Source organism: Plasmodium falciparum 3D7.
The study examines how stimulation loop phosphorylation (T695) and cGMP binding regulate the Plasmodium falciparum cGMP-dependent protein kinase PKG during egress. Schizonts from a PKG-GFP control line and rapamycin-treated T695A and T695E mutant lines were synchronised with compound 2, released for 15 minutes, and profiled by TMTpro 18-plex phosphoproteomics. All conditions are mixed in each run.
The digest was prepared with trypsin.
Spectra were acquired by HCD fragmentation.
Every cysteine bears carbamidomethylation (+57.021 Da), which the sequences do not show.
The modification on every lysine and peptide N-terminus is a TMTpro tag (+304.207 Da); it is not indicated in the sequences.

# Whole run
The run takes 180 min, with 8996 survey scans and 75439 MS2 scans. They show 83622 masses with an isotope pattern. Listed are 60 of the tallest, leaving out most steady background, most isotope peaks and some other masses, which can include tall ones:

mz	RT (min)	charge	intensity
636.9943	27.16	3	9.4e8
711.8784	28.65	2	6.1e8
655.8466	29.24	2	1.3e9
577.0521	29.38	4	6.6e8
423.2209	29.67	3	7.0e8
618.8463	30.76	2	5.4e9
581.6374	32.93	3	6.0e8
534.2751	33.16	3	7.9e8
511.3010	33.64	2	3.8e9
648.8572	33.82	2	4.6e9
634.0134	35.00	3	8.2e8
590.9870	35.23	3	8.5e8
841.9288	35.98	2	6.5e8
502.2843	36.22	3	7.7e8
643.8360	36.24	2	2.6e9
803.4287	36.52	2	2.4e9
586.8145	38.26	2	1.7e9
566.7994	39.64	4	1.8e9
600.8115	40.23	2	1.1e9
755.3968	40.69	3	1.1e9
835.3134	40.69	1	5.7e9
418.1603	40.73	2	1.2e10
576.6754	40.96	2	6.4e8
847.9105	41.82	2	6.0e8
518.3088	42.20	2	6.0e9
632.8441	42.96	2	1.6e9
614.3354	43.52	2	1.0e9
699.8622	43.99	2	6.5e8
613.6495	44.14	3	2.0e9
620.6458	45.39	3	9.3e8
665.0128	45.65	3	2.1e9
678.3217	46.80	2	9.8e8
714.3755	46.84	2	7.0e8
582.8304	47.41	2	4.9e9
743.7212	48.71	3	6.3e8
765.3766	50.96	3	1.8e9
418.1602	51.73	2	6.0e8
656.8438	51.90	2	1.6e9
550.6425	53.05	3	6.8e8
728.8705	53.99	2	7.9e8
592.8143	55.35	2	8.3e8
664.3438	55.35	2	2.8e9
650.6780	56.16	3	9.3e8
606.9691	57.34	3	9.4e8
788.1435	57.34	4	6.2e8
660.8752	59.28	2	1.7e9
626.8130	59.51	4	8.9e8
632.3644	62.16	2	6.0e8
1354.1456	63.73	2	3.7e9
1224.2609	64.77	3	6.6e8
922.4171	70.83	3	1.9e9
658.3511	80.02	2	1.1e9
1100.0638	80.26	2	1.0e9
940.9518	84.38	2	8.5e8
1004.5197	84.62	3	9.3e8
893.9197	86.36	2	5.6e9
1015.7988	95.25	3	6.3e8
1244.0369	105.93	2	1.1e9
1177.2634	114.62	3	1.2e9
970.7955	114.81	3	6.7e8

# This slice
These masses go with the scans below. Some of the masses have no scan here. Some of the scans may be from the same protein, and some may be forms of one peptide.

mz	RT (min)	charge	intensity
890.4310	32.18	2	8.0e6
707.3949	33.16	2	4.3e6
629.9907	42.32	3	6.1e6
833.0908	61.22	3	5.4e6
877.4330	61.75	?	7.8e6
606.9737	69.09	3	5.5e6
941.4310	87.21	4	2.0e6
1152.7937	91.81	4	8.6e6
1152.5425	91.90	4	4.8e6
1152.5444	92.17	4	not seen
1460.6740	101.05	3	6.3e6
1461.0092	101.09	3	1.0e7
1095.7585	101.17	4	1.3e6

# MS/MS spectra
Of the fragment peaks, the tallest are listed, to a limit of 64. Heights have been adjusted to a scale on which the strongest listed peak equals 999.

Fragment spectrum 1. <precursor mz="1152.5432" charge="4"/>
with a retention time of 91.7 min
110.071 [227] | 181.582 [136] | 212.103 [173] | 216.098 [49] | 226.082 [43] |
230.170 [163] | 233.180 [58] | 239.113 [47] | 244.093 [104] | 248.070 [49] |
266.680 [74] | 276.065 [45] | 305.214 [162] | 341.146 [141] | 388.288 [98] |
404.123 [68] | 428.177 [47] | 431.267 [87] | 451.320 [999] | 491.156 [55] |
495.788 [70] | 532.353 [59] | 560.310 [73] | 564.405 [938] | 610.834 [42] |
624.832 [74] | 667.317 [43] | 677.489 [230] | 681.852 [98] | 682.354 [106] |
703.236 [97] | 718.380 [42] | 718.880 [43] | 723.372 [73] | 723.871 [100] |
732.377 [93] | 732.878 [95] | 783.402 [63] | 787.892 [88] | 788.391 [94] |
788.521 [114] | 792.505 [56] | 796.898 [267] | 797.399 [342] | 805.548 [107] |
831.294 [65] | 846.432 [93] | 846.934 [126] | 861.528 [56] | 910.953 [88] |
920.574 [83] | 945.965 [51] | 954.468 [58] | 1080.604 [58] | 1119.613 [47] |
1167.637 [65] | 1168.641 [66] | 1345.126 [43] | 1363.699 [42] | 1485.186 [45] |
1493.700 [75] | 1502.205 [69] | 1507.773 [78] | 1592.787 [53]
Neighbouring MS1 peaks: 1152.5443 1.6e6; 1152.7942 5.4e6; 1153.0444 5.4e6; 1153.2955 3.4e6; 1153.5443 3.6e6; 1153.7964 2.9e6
Interpretation: ARIFS(ph)EEENTEVESAENNHTNSLNPNESCDQIIK
Match confidence: 99%
Source protein: Falstatin (ICP, Q8I333)
Fragment assignments:
mz,ion
451.320,y1
564.405,y2
677.489,y3
805.548,y4
920.574,y5
1080.604,y6
1167.637,y7
1507.773,y10
532.353,b2
266.680,b2^2
792.505,b4
788.521,y4-NH3
861.528,b5-H3PO4
431.267,b5-H3PO4^2
495.788,b6-H3PO4^2
1119.613,b7-H3PO4
560.310,b7-H3PO4^2
624.832,b8-H3PO4^2
681.852,b9-H3PO4^2
732.377,b10-H3PO4^2
1592.787,b11-H3PO4
796.898,b11-H3PO4^2
846.432,b12-H3PO4^2
910.953,b13-H3PO4^2
954.468,b14-H3PO4^2
212.103,internal-NP
216.098,internal-NT
226.082,internal-EN-H2O
239.113,internal-HT
244.093,internal-EN
248.070,internal-SC
276.065,internal-CD
341.146,internal-PNE
404.123,internal-CDQ
428.177,internal-PNES
491.156,internal-NESC
703.236,internal-PNESCD
110.071,imm H
305.214,cleaved tag
682.354,b9-H3PO4^2 13C
732.878,b10-H3PO4^2 13C
797.399,b11-H3PO4^2 13C
846.934,b12-H3PO4^2 13C
1168.641,y7 13C

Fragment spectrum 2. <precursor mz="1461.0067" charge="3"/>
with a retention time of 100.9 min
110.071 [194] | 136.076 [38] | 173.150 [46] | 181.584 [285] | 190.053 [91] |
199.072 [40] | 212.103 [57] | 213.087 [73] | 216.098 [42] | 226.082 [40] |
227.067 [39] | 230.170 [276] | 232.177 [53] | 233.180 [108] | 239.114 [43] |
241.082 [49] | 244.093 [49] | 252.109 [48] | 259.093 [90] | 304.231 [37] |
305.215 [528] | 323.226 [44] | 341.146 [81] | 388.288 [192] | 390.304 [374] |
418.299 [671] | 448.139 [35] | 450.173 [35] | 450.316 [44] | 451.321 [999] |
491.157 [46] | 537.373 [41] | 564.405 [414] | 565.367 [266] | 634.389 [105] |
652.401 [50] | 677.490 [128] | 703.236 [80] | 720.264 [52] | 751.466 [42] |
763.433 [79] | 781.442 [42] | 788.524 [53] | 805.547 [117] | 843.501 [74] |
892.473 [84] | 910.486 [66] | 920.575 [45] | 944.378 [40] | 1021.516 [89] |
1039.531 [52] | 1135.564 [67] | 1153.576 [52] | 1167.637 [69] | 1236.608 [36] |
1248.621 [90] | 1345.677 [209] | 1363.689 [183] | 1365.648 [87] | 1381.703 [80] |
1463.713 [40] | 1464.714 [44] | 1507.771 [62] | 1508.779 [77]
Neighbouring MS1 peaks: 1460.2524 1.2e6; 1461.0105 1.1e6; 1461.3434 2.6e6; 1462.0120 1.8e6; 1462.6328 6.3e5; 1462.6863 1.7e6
Interpretation: IFSEEENT(ph)EVESAENNHTNSLNPNESCDQIIK with an M+1 precursor
Match confidence: 45%
Could also be: IFSEEENT(ph)EVESAENN(deam)HTNSLNPNESCDQIIK (10%); IFSEEENT(ph)EVESAEN(deam)NHTNSLNPNESCDQIIK (10%); IFSEEENT(ph)EVESAENNHTN(deam)SLNPNESCDQIIK (10%); other (25%)
A deamidated peptide is hard to tell from a heavier isotope of the unmodified one.
Source protein: Falstatin (ICP, Q8I333), if the peptide is right
Fragment assignments (top candidate):
mz,ion
451.321,y1
564.405,y2
677.490,y3
805.547,y4
920.575,y5
1167.637,y7
1507.771,y10
418.299,b1
565.367,b2
652.401,b3
781.442,b4
910.486,b5
1039.531,b6
1153.576,b7
788.524,y4-NH3
634.389,b3-H2O
763.433,b4-H2O
892.473,b5-H2O
1021.516,b6-H2O
1135.564,b7-H2O
1236.608,b8-H3PO4
1365.648,b9-H3PO4
1464.714,b10-H3PO4
390.304,a1
537.373,a2
212.103,internal-NP
216.098,internal-TN
226.082,internal-EN-H2O
239.114,internal-HT
241.082,internal-EE-H2O
244.093,internal-EN
252.109,internal-NH
259.093,internal-EE
341.146,internal-PNE
491.157,internal-NESC
703.236,internal-PNESCD
110.071,imm H
305.215,cleaved tag
1508.779,y10 13C

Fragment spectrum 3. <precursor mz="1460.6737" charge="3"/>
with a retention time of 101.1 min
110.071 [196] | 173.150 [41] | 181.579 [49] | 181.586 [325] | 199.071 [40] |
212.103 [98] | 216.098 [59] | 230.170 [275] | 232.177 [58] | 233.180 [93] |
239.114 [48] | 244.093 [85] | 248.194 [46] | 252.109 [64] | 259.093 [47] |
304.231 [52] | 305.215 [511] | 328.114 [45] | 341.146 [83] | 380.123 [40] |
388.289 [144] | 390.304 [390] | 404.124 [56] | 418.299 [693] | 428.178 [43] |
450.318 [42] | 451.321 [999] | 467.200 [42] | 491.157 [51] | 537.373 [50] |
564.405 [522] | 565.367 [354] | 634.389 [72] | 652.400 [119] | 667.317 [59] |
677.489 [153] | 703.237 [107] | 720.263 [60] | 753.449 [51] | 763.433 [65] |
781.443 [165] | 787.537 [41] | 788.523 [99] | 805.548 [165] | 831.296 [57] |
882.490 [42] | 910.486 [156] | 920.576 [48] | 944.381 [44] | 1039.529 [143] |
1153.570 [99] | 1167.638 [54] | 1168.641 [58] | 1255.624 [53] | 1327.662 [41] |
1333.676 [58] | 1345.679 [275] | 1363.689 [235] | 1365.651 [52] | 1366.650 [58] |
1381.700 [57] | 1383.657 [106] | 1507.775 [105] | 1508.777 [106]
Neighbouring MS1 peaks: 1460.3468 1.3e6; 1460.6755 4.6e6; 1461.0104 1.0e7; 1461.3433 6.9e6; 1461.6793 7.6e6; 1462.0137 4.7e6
Interpretation: IFSEEENTEVESAENNHTNS(ph)LNPNESCDQIIK
Match confidence: 35%
Could also be: IFSEEENTEVES(ph)AENNHTNSLNPNESCDQIIK (30%); IFSEEENTEVESAENNHT(ph)NSLNPNESCDQIIK (15%); IFSEEENT(ph)EVESAENNHTNSLNPNESCDQIIK (5%)
Positional isomers that this scan does not fully resolve.
Source protein: Falstatin (ICP, Q8I333)
Fragment assignments (top candidate):
mz,ion
451.321,y1
564.405,y2
677.489,y3
805.548,y4
920.576,y5
1167.638,y7
1507.775,y10
418.299,b1
565.367,b2
652.400,b3
781.443,b4
910.486,b5
1039.529,b6
1153.570,b7
1383.657,b9
787.537,y4-H2O
788.523,y4-NH3
634.389,b3-H2O
763.433,b4-H2O
1365.651,b9-H2O
390.304,a1
537.373,a2
753.449,a4
882.490,a5
212.103,internal-NP
216.098,internal-NT
239.114,internal-HT
244.093,internal-EN
252.109,internal-NH
259.093,internal-EE
341.146,internal-PNE
404.124,internal-CDQ
428.178,internal-PNES
467.200,internal-NNHT
491.157,internal-NESC
703.237,internal-PNESCD
110.071,imm H
305.215,cleaved tag
1168.641,y7 13C
1366.650,b9-H2O 13C
1508.777,y10 13C

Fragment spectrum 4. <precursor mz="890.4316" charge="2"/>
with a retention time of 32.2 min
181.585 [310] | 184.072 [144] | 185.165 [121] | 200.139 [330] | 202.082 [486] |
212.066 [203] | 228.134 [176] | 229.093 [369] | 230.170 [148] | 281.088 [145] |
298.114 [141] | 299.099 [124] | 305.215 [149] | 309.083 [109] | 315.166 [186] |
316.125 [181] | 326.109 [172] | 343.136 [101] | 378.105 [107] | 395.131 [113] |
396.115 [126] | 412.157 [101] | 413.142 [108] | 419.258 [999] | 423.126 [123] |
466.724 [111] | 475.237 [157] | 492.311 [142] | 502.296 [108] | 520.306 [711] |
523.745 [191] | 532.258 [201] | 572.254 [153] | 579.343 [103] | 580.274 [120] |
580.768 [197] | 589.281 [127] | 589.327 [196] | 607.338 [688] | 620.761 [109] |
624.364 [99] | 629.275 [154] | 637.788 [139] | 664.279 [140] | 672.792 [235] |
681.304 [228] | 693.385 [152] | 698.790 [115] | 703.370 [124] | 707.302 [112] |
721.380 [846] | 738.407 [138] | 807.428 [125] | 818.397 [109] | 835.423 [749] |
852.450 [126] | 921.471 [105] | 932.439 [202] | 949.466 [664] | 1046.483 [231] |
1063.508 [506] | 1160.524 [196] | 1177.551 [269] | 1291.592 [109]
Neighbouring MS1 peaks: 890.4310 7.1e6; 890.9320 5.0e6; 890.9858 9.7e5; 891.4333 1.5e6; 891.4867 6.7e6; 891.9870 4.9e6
Interpretation: NTSNNNNNNSNIVG
Match confidence: 99%
Source protein: Falstatin (ICP, Q8I333)
Fragment assignments:
mz,ion
419.258,b1
520.306,b2
607.338,b3
721.380,b4
835.423,b5
949.466,b6
1063.508,b7
1177.551,b8
1291.592,b9
502.296,b2-H2O
589.327,b3-H2O
703.370,b4-H2O
818.397,b5-NH3
932.439,b6-NH3
1046.483,b7-NH3
1160.524,b8-NH3
492.311,a2
579.343,a3
693.385,a4
807.428,a5
921.471,a6
184.072,internal-SN-H2O
200.139,internal-NI-CO
202.082,internal-SN
228.134,internal-NI
229.093,internal-NN
298.114,internal-SNN-H2O
315.166,internal-SNI
316.125,internal-SNN
343.136,internal-NNN
305.215,cleaved tag

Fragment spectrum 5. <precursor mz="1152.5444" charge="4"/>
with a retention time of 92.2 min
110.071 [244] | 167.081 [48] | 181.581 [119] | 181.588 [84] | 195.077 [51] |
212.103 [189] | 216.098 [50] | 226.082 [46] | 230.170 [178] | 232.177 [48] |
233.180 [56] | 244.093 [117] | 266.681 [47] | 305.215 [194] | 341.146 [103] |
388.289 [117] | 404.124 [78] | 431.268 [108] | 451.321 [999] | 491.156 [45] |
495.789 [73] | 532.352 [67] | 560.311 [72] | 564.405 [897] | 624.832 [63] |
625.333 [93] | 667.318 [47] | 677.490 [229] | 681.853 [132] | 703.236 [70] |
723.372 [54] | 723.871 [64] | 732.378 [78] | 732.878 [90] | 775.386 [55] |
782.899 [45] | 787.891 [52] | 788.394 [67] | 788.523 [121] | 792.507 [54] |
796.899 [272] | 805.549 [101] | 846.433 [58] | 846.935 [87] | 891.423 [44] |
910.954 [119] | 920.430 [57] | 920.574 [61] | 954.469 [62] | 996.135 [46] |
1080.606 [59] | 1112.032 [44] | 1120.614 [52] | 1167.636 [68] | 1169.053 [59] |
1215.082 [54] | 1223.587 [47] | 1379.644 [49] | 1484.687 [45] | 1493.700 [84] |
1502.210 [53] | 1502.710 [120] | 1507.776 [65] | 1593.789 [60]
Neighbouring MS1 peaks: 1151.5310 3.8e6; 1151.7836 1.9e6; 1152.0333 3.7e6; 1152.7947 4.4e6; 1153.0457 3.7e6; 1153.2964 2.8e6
The same precursor as scan 1 and at about the same time. The peaks in common include scan 1's y1, y2, y3, y4, y5, y6, y7 and y10.
Interpretation: ARIFS(ph)EEENTEVESAENNHTNSLNPNESCDQIIK
Match confidence: 99%
Source protein: Falstatin (ICP, Q8I333)
Fragment assignments:
mz,ion
451.321,y1
564.405,y2
677.490,y3
805.549,y4
920.574,y5
1080.606,y6
1167.636,y7
1507.776,y10
532.352,b2
266.681,b2^2
792.507,b4
788.523,y4-NH3
431.268,b5-H3PO4^2
495.789,b6-H3PO4^2
560.311,b7-H3PO4^2
624.832,b8-H3PO4^2
681.853,b9-H3PO4^2
732.378,b10-H3PO4^2
796.899,b11-H3PO4^2
846.433,b12-H3PO4^2
910.954,b13-H3PO4^2
954.469,b14-H3PO4^2
212.103,internal-NP
216.098,internal-NT
226.082,internal-EN-H2O
244.093,internal-EN
341.146,internal-PNE
404.124,internal-CDQ
491.156,internal-NESC
703.236,internal-PNESCD
110.071,imm H
305.215,cleaved tag
625.333,b8-H3PO4^2 13C
732.878,b10-H3PO4^2 13C
846.935,b12-H3PO4^2 13C

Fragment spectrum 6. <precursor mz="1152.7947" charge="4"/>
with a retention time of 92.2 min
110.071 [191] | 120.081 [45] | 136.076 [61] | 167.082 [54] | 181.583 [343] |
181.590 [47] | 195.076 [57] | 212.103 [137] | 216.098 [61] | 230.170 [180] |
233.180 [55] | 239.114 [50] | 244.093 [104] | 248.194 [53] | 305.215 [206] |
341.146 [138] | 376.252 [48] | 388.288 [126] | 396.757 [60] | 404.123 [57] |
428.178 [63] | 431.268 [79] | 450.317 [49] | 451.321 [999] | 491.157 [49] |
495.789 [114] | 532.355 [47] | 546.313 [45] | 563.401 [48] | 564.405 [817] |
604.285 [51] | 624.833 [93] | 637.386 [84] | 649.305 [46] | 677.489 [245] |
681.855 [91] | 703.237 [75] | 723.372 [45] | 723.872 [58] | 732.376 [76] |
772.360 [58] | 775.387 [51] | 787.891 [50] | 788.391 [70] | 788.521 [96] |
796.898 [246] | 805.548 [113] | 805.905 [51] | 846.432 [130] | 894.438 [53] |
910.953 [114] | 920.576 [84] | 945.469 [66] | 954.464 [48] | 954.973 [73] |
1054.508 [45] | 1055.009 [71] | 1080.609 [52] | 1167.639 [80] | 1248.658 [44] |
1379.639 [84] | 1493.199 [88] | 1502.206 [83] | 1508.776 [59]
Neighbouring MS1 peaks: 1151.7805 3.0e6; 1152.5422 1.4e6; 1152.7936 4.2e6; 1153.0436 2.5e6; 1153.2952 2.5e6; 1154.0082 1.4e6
Interpretation: ARIFS(ph)EEENTEVESAENNHTNSLNPNESCDQIIK with an M+1 precursor
Match confidence: 99%
Source protein: Falstatin (ICP, Q8I333)
Fragment assignments:
mz,ion
451.321,y1
564.405,y2
677.489,y3
805.548,y4
920.576,y5
1080.609,y6
1167.639,y7
376.252,b1
532.355,b2
396.757,b4^2
788.521,y4-NH3
431.268,b5-H3PO4^2
495.789,b6-H3PO4^2
1248.658,b8-H3PO4
624.833,b8-H3PO4^2
681.855,b9-H3PO4^2
732.376,b10-H3PO4^2
772.360,b10-H2O^2
796.898,b11-H3PO4^2
846.432,b12-H3PO4^2
910.953,b13-H3PO4^2
954.464,b14-H3PO4^2
1054.508,b16-H3PO4^2
212.103,internal-NP
216.098,internal-NT
239.114,internal-HT
244.093,internal-EN
341.146,internal-PNE
404.123,internal-CDQ
428.178,internal-PNES
491.157,internal-NESC
703.237,internal-PNESCD
110.071,imm H
120.081,imm F
305.215,cleaved tag
954.973,b14-H3PO4^2 13C
1055.009,b16-H3PO4^2 13C

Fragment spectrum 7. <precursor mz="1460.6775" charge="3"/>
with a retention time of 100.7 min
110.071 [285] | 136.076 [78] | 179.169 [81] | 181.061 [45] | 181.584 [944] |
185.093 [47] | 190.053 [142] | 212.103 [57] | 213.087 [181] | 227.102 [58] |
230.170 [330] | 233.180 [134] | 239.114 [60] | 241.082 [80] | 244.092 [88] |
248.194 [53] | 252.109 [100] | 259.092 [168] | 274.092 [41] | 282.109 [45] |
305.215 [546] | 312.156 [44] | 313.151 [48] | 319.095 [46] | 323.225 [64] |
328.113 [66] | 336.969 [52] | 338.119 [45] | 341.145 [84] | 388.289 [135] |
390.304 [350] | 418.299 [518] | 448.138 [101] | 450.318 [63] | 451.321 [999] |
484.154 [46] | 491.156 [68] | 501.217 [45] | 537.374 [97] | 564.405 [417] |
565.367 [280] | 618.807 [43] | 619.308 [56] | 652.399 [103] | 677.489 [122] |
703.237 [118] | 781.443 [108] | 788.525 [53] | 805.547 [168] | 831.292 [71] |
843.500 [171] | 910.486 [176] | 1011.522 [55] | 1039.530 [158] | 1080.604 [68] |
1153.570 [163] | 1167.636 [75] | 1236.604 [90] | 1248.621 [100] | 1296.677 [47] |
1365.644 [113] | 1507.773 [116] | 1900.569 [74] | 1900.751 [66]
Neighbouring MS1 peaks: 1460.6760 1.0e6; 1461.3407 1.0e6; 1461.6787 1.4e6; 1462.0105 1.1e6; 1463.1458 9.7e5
Compared with scan 1, the neutral mass is about 227.13 Da lighter. The peaks in common include that scan's y1, y2, y3, y4, y6, y7 and y10. Shifted by that mass: that scan's b4 to 565.367 (b2 here).
Interpretation: IFSEEENT(ph)EVESAENNHTNSLNPNESCDQIIK
Match confidence: 65%
Could also be: IFSEEENTEVESAENNHTNS(ph)LNPNESCDQIIK (15%); IFSEEENTEVES(ph)AENNHTNSLNPNESCDQIIK (15%); IFSEEENTEVESAENNHT(ph)NSLNPNESCDQIIK (5%)
Positional isomers that this scan does not fully resolve.
Source protein: Falstatin (ICP, Q8I333)
Fragment assignments (top candidate):
mz,ion
451.321,y1
564.405,y2
677.489,y3
805.547,y4
1080.604,y6
1167.636,y7
1296.677,y8
1507.773,y10
418.299,b1
565.367,b2
652.399,b3
781.443,b4
910.486,b5
1039.530,b6
1153.570,b7
788.525,y4-NH3
1236.604,b8-H3PO4
1365.644,b9-H3PO4
390.304,a1
537.374,a2
212.103,internal-NP
239.114,internal-HT
241.082,internal-EE-H2O
244.092,internal-EN
252.109,internal-NH
259.092,internal-EE
341.145,internal-PNE
491.156,internal-NESC
703.237,internal-PNESCD
110.071,imm H
305.215,cleaved tag

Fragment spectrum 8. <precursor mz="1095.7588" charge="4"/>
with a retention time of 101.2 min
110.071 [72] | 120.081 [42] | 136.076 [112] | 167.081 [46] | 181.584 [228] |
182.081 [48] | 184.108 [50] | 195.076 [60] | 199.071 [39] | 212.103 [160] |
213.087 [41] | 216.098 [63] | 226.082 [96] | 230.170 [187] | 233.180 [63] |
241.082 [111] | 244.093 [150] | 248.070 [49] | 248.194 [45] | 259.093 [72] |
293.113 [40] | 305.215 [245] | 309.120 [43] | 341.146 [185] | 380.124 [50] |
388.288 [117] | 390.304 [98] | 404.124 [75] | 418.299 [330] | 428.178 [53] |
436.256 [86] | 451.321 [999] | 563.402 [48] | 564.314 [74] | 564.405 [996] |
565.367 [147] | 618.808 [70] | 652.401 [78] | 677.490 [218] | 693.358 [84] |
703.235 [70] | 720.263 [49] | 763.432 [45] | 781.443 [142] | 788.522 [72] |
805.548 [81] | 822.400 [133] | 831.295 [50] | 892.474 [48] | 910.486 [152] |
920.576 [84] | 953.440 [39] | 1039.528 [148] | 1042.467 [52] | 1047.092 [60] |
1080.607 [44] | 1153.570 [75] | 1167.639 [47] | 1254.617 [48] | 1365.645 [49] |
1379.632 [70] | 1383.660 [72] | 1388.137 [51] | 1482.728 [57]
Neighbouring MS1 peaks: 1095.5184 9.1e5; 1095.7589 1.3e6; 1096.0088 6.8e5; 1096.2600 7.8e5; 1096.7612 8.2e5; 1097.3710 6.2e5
Interpretation: IFSEEENTEVESAENNHTNS(ph)LNPNESCDQIIK
Match confidence: 40%
Could also be: IFSEEENTEVES(ph)AENNHTNSLNPNESCDQIIK (40%); IFSEEENTEVESAENNHT(ph)NSLNPNESCDQIIK (20%)
Positional isomers that this scan does not fully resolve.
Source protein: Falstatin (ICP, Q8I333)
Fragment assignments (top candidate):
mz,ion
451.321,y1
564.405,y2
677.490,y3
805.548,y4
920.576,y5
1080.607,y6
1167.639,y7
418.299,b1
565.367,b2
652.401,b3
781.443,b4
910.486,b5
1039.528,b6
1153.570,b7
1254.617,b8
1383.660,b9
1482.728,b10
788.522,y4-NH3
763.432,b4-H2O
892.474,b5-H2O
1365.645,b9-H2O
1388.137,b22-H3PO4^2
390.304,a1
184.108,internal-NP-CO
212.103,internal-NP
216.098,internal-NT
226.082,internal-EN-H2O
241.082,internal-EE-H2O
244.093,internal-EN
248.070,internal-SC
259.093,internal-EE
341.146,internal-PNE
404.124,internal-CDQ
428.178,internal-PNES
703.235,internal-PNESCD
110.071,imm H
120.081,imm F
305.215,cleaved tag

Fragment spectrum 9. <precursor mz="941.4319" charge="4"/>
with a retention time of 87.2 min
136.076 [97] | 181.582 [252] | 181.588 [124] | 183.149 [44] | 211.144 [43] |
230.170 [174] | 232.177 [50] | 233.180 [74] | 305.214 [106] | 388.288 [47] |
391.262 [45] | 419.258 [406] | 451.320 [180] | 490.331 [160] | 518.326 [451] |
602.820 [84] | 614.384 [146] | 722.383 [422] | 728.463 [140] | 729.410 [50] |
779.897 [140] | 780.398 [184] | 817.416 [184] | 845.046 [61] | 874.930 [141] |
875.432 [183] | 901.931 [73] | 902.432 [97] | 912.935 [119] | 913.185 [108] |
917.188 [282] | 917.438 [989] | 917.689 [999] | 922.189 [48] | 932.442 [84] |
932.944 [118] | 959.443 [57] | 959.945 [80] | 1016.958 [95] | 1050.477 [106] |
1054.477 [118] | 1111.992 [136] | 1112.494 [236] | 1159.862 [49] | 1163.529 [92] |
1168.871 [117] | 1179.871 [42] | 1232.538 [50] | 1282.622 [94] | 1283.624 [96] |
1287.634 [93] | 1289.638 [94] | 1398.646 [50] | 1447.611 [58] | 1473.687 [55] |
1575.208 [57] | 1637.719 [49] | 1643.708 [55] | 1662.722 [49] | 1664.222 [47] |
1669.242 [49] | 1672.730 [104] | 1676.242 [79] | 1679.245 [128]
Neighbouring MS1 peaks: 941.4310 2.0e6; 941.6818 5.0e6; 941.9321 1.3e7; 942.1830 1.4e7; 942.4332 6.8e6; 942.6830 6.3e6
Interpretation: unidentified

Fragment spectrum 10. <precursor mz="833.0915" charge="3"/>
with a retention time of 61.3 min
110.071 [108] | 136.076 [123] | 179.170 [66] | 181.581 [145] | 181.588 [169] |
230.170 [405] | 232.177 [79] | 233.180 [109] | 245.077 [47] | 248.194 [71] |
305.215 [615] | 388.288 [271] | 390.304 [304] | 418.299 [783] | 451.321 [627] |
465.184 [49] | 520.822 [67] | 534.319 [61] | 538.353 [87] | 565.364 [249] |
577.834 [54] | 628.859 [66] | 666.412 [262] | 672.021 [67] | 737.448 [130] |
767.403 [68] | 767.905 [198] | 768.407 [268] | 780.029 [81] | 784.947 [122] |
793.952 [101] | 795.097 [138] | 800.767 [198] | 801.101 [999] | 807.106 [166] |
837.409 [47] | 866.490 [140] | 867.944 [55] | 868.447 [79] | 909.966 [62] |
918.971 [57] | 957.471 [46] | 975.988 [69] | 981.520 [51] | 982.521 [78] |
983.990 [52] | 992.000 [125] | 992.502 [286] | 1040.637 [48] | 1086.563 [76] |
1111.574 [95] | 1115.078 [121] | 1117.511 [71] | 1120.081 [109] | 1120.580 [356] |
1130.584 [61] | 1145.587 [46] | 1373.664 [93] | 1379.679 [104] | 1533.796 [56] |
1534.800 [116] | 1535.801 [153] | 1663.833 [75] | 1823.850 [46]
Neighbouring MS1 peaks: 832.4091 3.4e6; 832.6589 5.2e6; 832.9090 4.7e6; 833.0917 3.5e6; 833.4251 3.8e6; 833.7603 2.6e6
Interpretation: IPS(ph)RNNVSTYDEATNK
Match confidence: 80%
Could also be: IPSRNNVS(ph)TYDEATNK (20%)
Positional isomers that this scan does not fully resolve.
Source protein: Phosphoenolpyruvate carboxylase (PF3D7_1426700, Q8ILJ7)
Fragment assignments (top candidate):
mz,ion
451.321,y1
565.364,y2
666.412,y3
737.448,y4
866.490,y5
981.520,y6
418.299,b1
534.319,b7-H3PO4^2
577.834,b8-H3PO4^2
1533.796,b11-H3PO4
767.403,b11-H3PO4^2
390.304,a1
136.076,imm Y
305.215,cleaved tag

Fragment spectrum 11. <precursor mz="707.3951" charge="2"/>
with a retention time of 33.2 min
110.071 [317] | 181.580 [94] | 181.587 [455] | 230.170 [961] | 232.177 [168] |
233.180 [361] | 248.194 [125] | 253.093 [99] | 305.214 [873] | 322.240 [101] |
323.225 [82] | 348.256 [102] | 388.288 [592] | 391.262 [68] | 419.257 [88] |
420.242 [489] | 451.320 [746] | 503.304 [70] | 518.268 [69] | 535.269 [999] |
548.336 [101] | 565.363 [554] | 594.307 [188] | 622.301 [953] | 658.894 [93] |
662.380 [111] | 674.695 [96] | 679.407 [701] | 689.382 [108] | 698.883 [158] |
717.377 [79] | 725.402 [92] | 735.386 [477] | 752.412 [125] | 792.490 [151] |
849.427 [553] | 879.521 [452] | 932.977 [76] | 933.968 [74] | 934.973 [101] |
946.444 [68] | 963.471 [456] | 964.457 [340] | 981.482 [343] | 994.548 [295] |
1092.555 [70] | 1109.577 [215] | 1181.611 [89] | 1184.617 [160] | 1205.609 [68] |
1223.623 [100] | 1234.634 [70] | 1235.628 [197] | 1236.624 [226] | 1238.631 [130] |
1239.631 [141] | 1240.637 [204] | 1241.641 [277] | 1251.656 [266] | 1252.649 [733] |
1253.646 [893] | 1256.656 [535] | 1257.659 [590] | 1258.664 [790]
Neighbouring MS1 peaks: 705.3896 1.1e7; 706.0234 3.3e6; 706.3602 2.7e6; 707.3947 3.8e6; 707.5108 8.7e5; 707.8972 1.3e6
Interpretation: DDSINNK
Match confidence: 99%
Source protein: Falstatin (ICP, Q8I333)
Fragment assignments:
mz,ion
451.320,y1
565.363,y2
679.407,y3
792.490,y4
879.521,y5
994.548,y6
420.242,b1
535.269,b2
622.301,b3
735.386,b4
849.427,b5
963.471,b6
548.336,y2-NH3
662.380,y3-NH3
717.377,b4-H2O
946.444,b6-NH3
594.307,a3
698.883,p-NH3^2
305.214,cleaved tag

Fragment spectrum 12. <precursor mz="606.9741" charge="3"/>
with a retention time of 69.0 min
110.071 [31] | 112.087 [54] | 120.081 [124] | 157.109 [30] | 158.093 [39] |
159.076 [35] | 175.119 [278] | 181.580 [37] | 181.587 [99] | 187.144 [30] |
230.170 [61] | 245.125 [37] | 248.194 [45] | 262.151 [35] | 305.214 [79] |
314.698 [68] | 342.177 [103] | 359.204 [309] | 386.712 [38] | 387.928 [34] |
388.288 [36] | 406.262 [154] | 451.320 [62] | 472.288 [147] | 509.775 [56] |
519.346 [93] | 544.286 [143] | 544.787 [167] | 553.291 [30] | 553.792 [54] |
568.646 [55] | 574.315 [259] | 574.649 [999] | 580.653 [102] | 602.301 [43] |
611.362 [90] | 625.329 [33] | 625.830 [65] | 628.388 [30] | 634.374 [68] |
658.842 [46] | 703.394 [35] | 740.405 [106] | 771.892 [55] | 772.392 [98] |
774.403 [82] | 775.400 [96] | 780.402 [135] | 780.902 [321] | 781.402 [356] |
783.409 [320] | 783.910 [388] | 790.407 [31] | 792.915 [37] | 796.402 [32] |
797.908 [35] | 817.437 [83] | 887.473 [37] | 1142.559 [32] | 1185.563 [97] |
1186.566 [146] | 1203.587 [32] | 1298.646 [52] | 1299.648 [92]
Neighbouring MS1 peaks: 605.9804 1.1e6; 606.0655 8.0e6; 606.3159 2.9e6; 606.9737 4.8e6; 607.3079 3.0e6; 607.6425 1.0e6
Interpretation: TIDS(ph)NFERIPSR
Match confidence: 99%
Source protein: Phosphoenolpyruvate carboxylase (PF3D7_1426700, Q8ILJ7)
Fragment assignments:
mz,ion
175.119,y1
262.151,y2
359.204,y3
472.288,y4
628.388,y5
314.698,y5^2
509.775,y8^2
406.262,b1
519.346,b2
634.374,b3
157.109,y1-H2O
158.093,y1-NH3
245.125,y2-NH3
342.177,y3-NH3
611.362,y5-NH3
740.405,y6-NH3
887.473,y7-NH3
544.286,y9-H3PO4^2
703.394,b4-H3PO4
817.437,b5-H3PO4
625.329,b8-H3PO4^2
574.315,p-H3PO4^3
112.087,imm R-NH3
120.081,imm F
305.214,cleaved tag
544.787,y9-H3PO4^2 13C

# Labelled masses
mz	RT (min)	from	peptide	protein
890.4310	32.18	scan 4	NTSNNNNNNSNIVG	ICP
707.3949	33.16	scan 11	DDSINNK	ICP
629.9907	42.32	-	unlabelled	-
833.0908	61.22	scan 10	IPS(ph)RNNVSTYDEATNK (site uncertain)	Phosphoenolpyruvate carboxylase (Q8ILJ7)
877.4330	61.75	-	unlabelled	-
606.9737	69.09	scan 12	TIDS(ph)NFERIPSR	Phosphoenolpyruvate carboxylase (Q8ILJ7)
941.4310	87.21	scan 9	unlabelled	-
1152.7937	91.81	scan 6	ARIFS(ph)EEENTEVESAENNHTNSLNPNESCDQIIK with an M+1 precursor	ICP
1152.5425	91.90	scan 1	ARIFS(ph)EEENTEVESAENNHTNSLNPNESCDQIIK	ICP
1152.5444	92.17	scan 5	ARIFS(ph)EEENTEVESAENNHTNSLNPNESCDQIIK	ICP
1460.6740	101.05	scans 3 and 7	IFSEEENT(ph)EVESAENNHTNSLNPNESCDQIIK (site uncertain)	ICP
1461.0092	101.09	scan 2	IFSEEENT(ph)EVESAENNHTNSLNPNESCDQIIK with an M+1 precursor (only a guess)	ICP, if the peptide is right
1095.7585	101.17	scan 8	IFSEEENTEVESAENNHTNS(ph)LNPNESCDQIIK (site uncertain)	ICP

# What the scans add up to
- Scans 1, 3, 4, 5, 6, 7, 8 and 11: 4 peptides of Falstatin (ICP, Q8I333). These scans cover residues 101-114, 224-257 and 342-348 of its 413 residues. Scan 2 may belong here too.
- Scans 10 and 12: 2 peptides of Phosphoenolpyruvate carboxylase (PF3D7_1426700, Q8ILJ7). These scans cover residues 1099-1122 of its 1148 residues.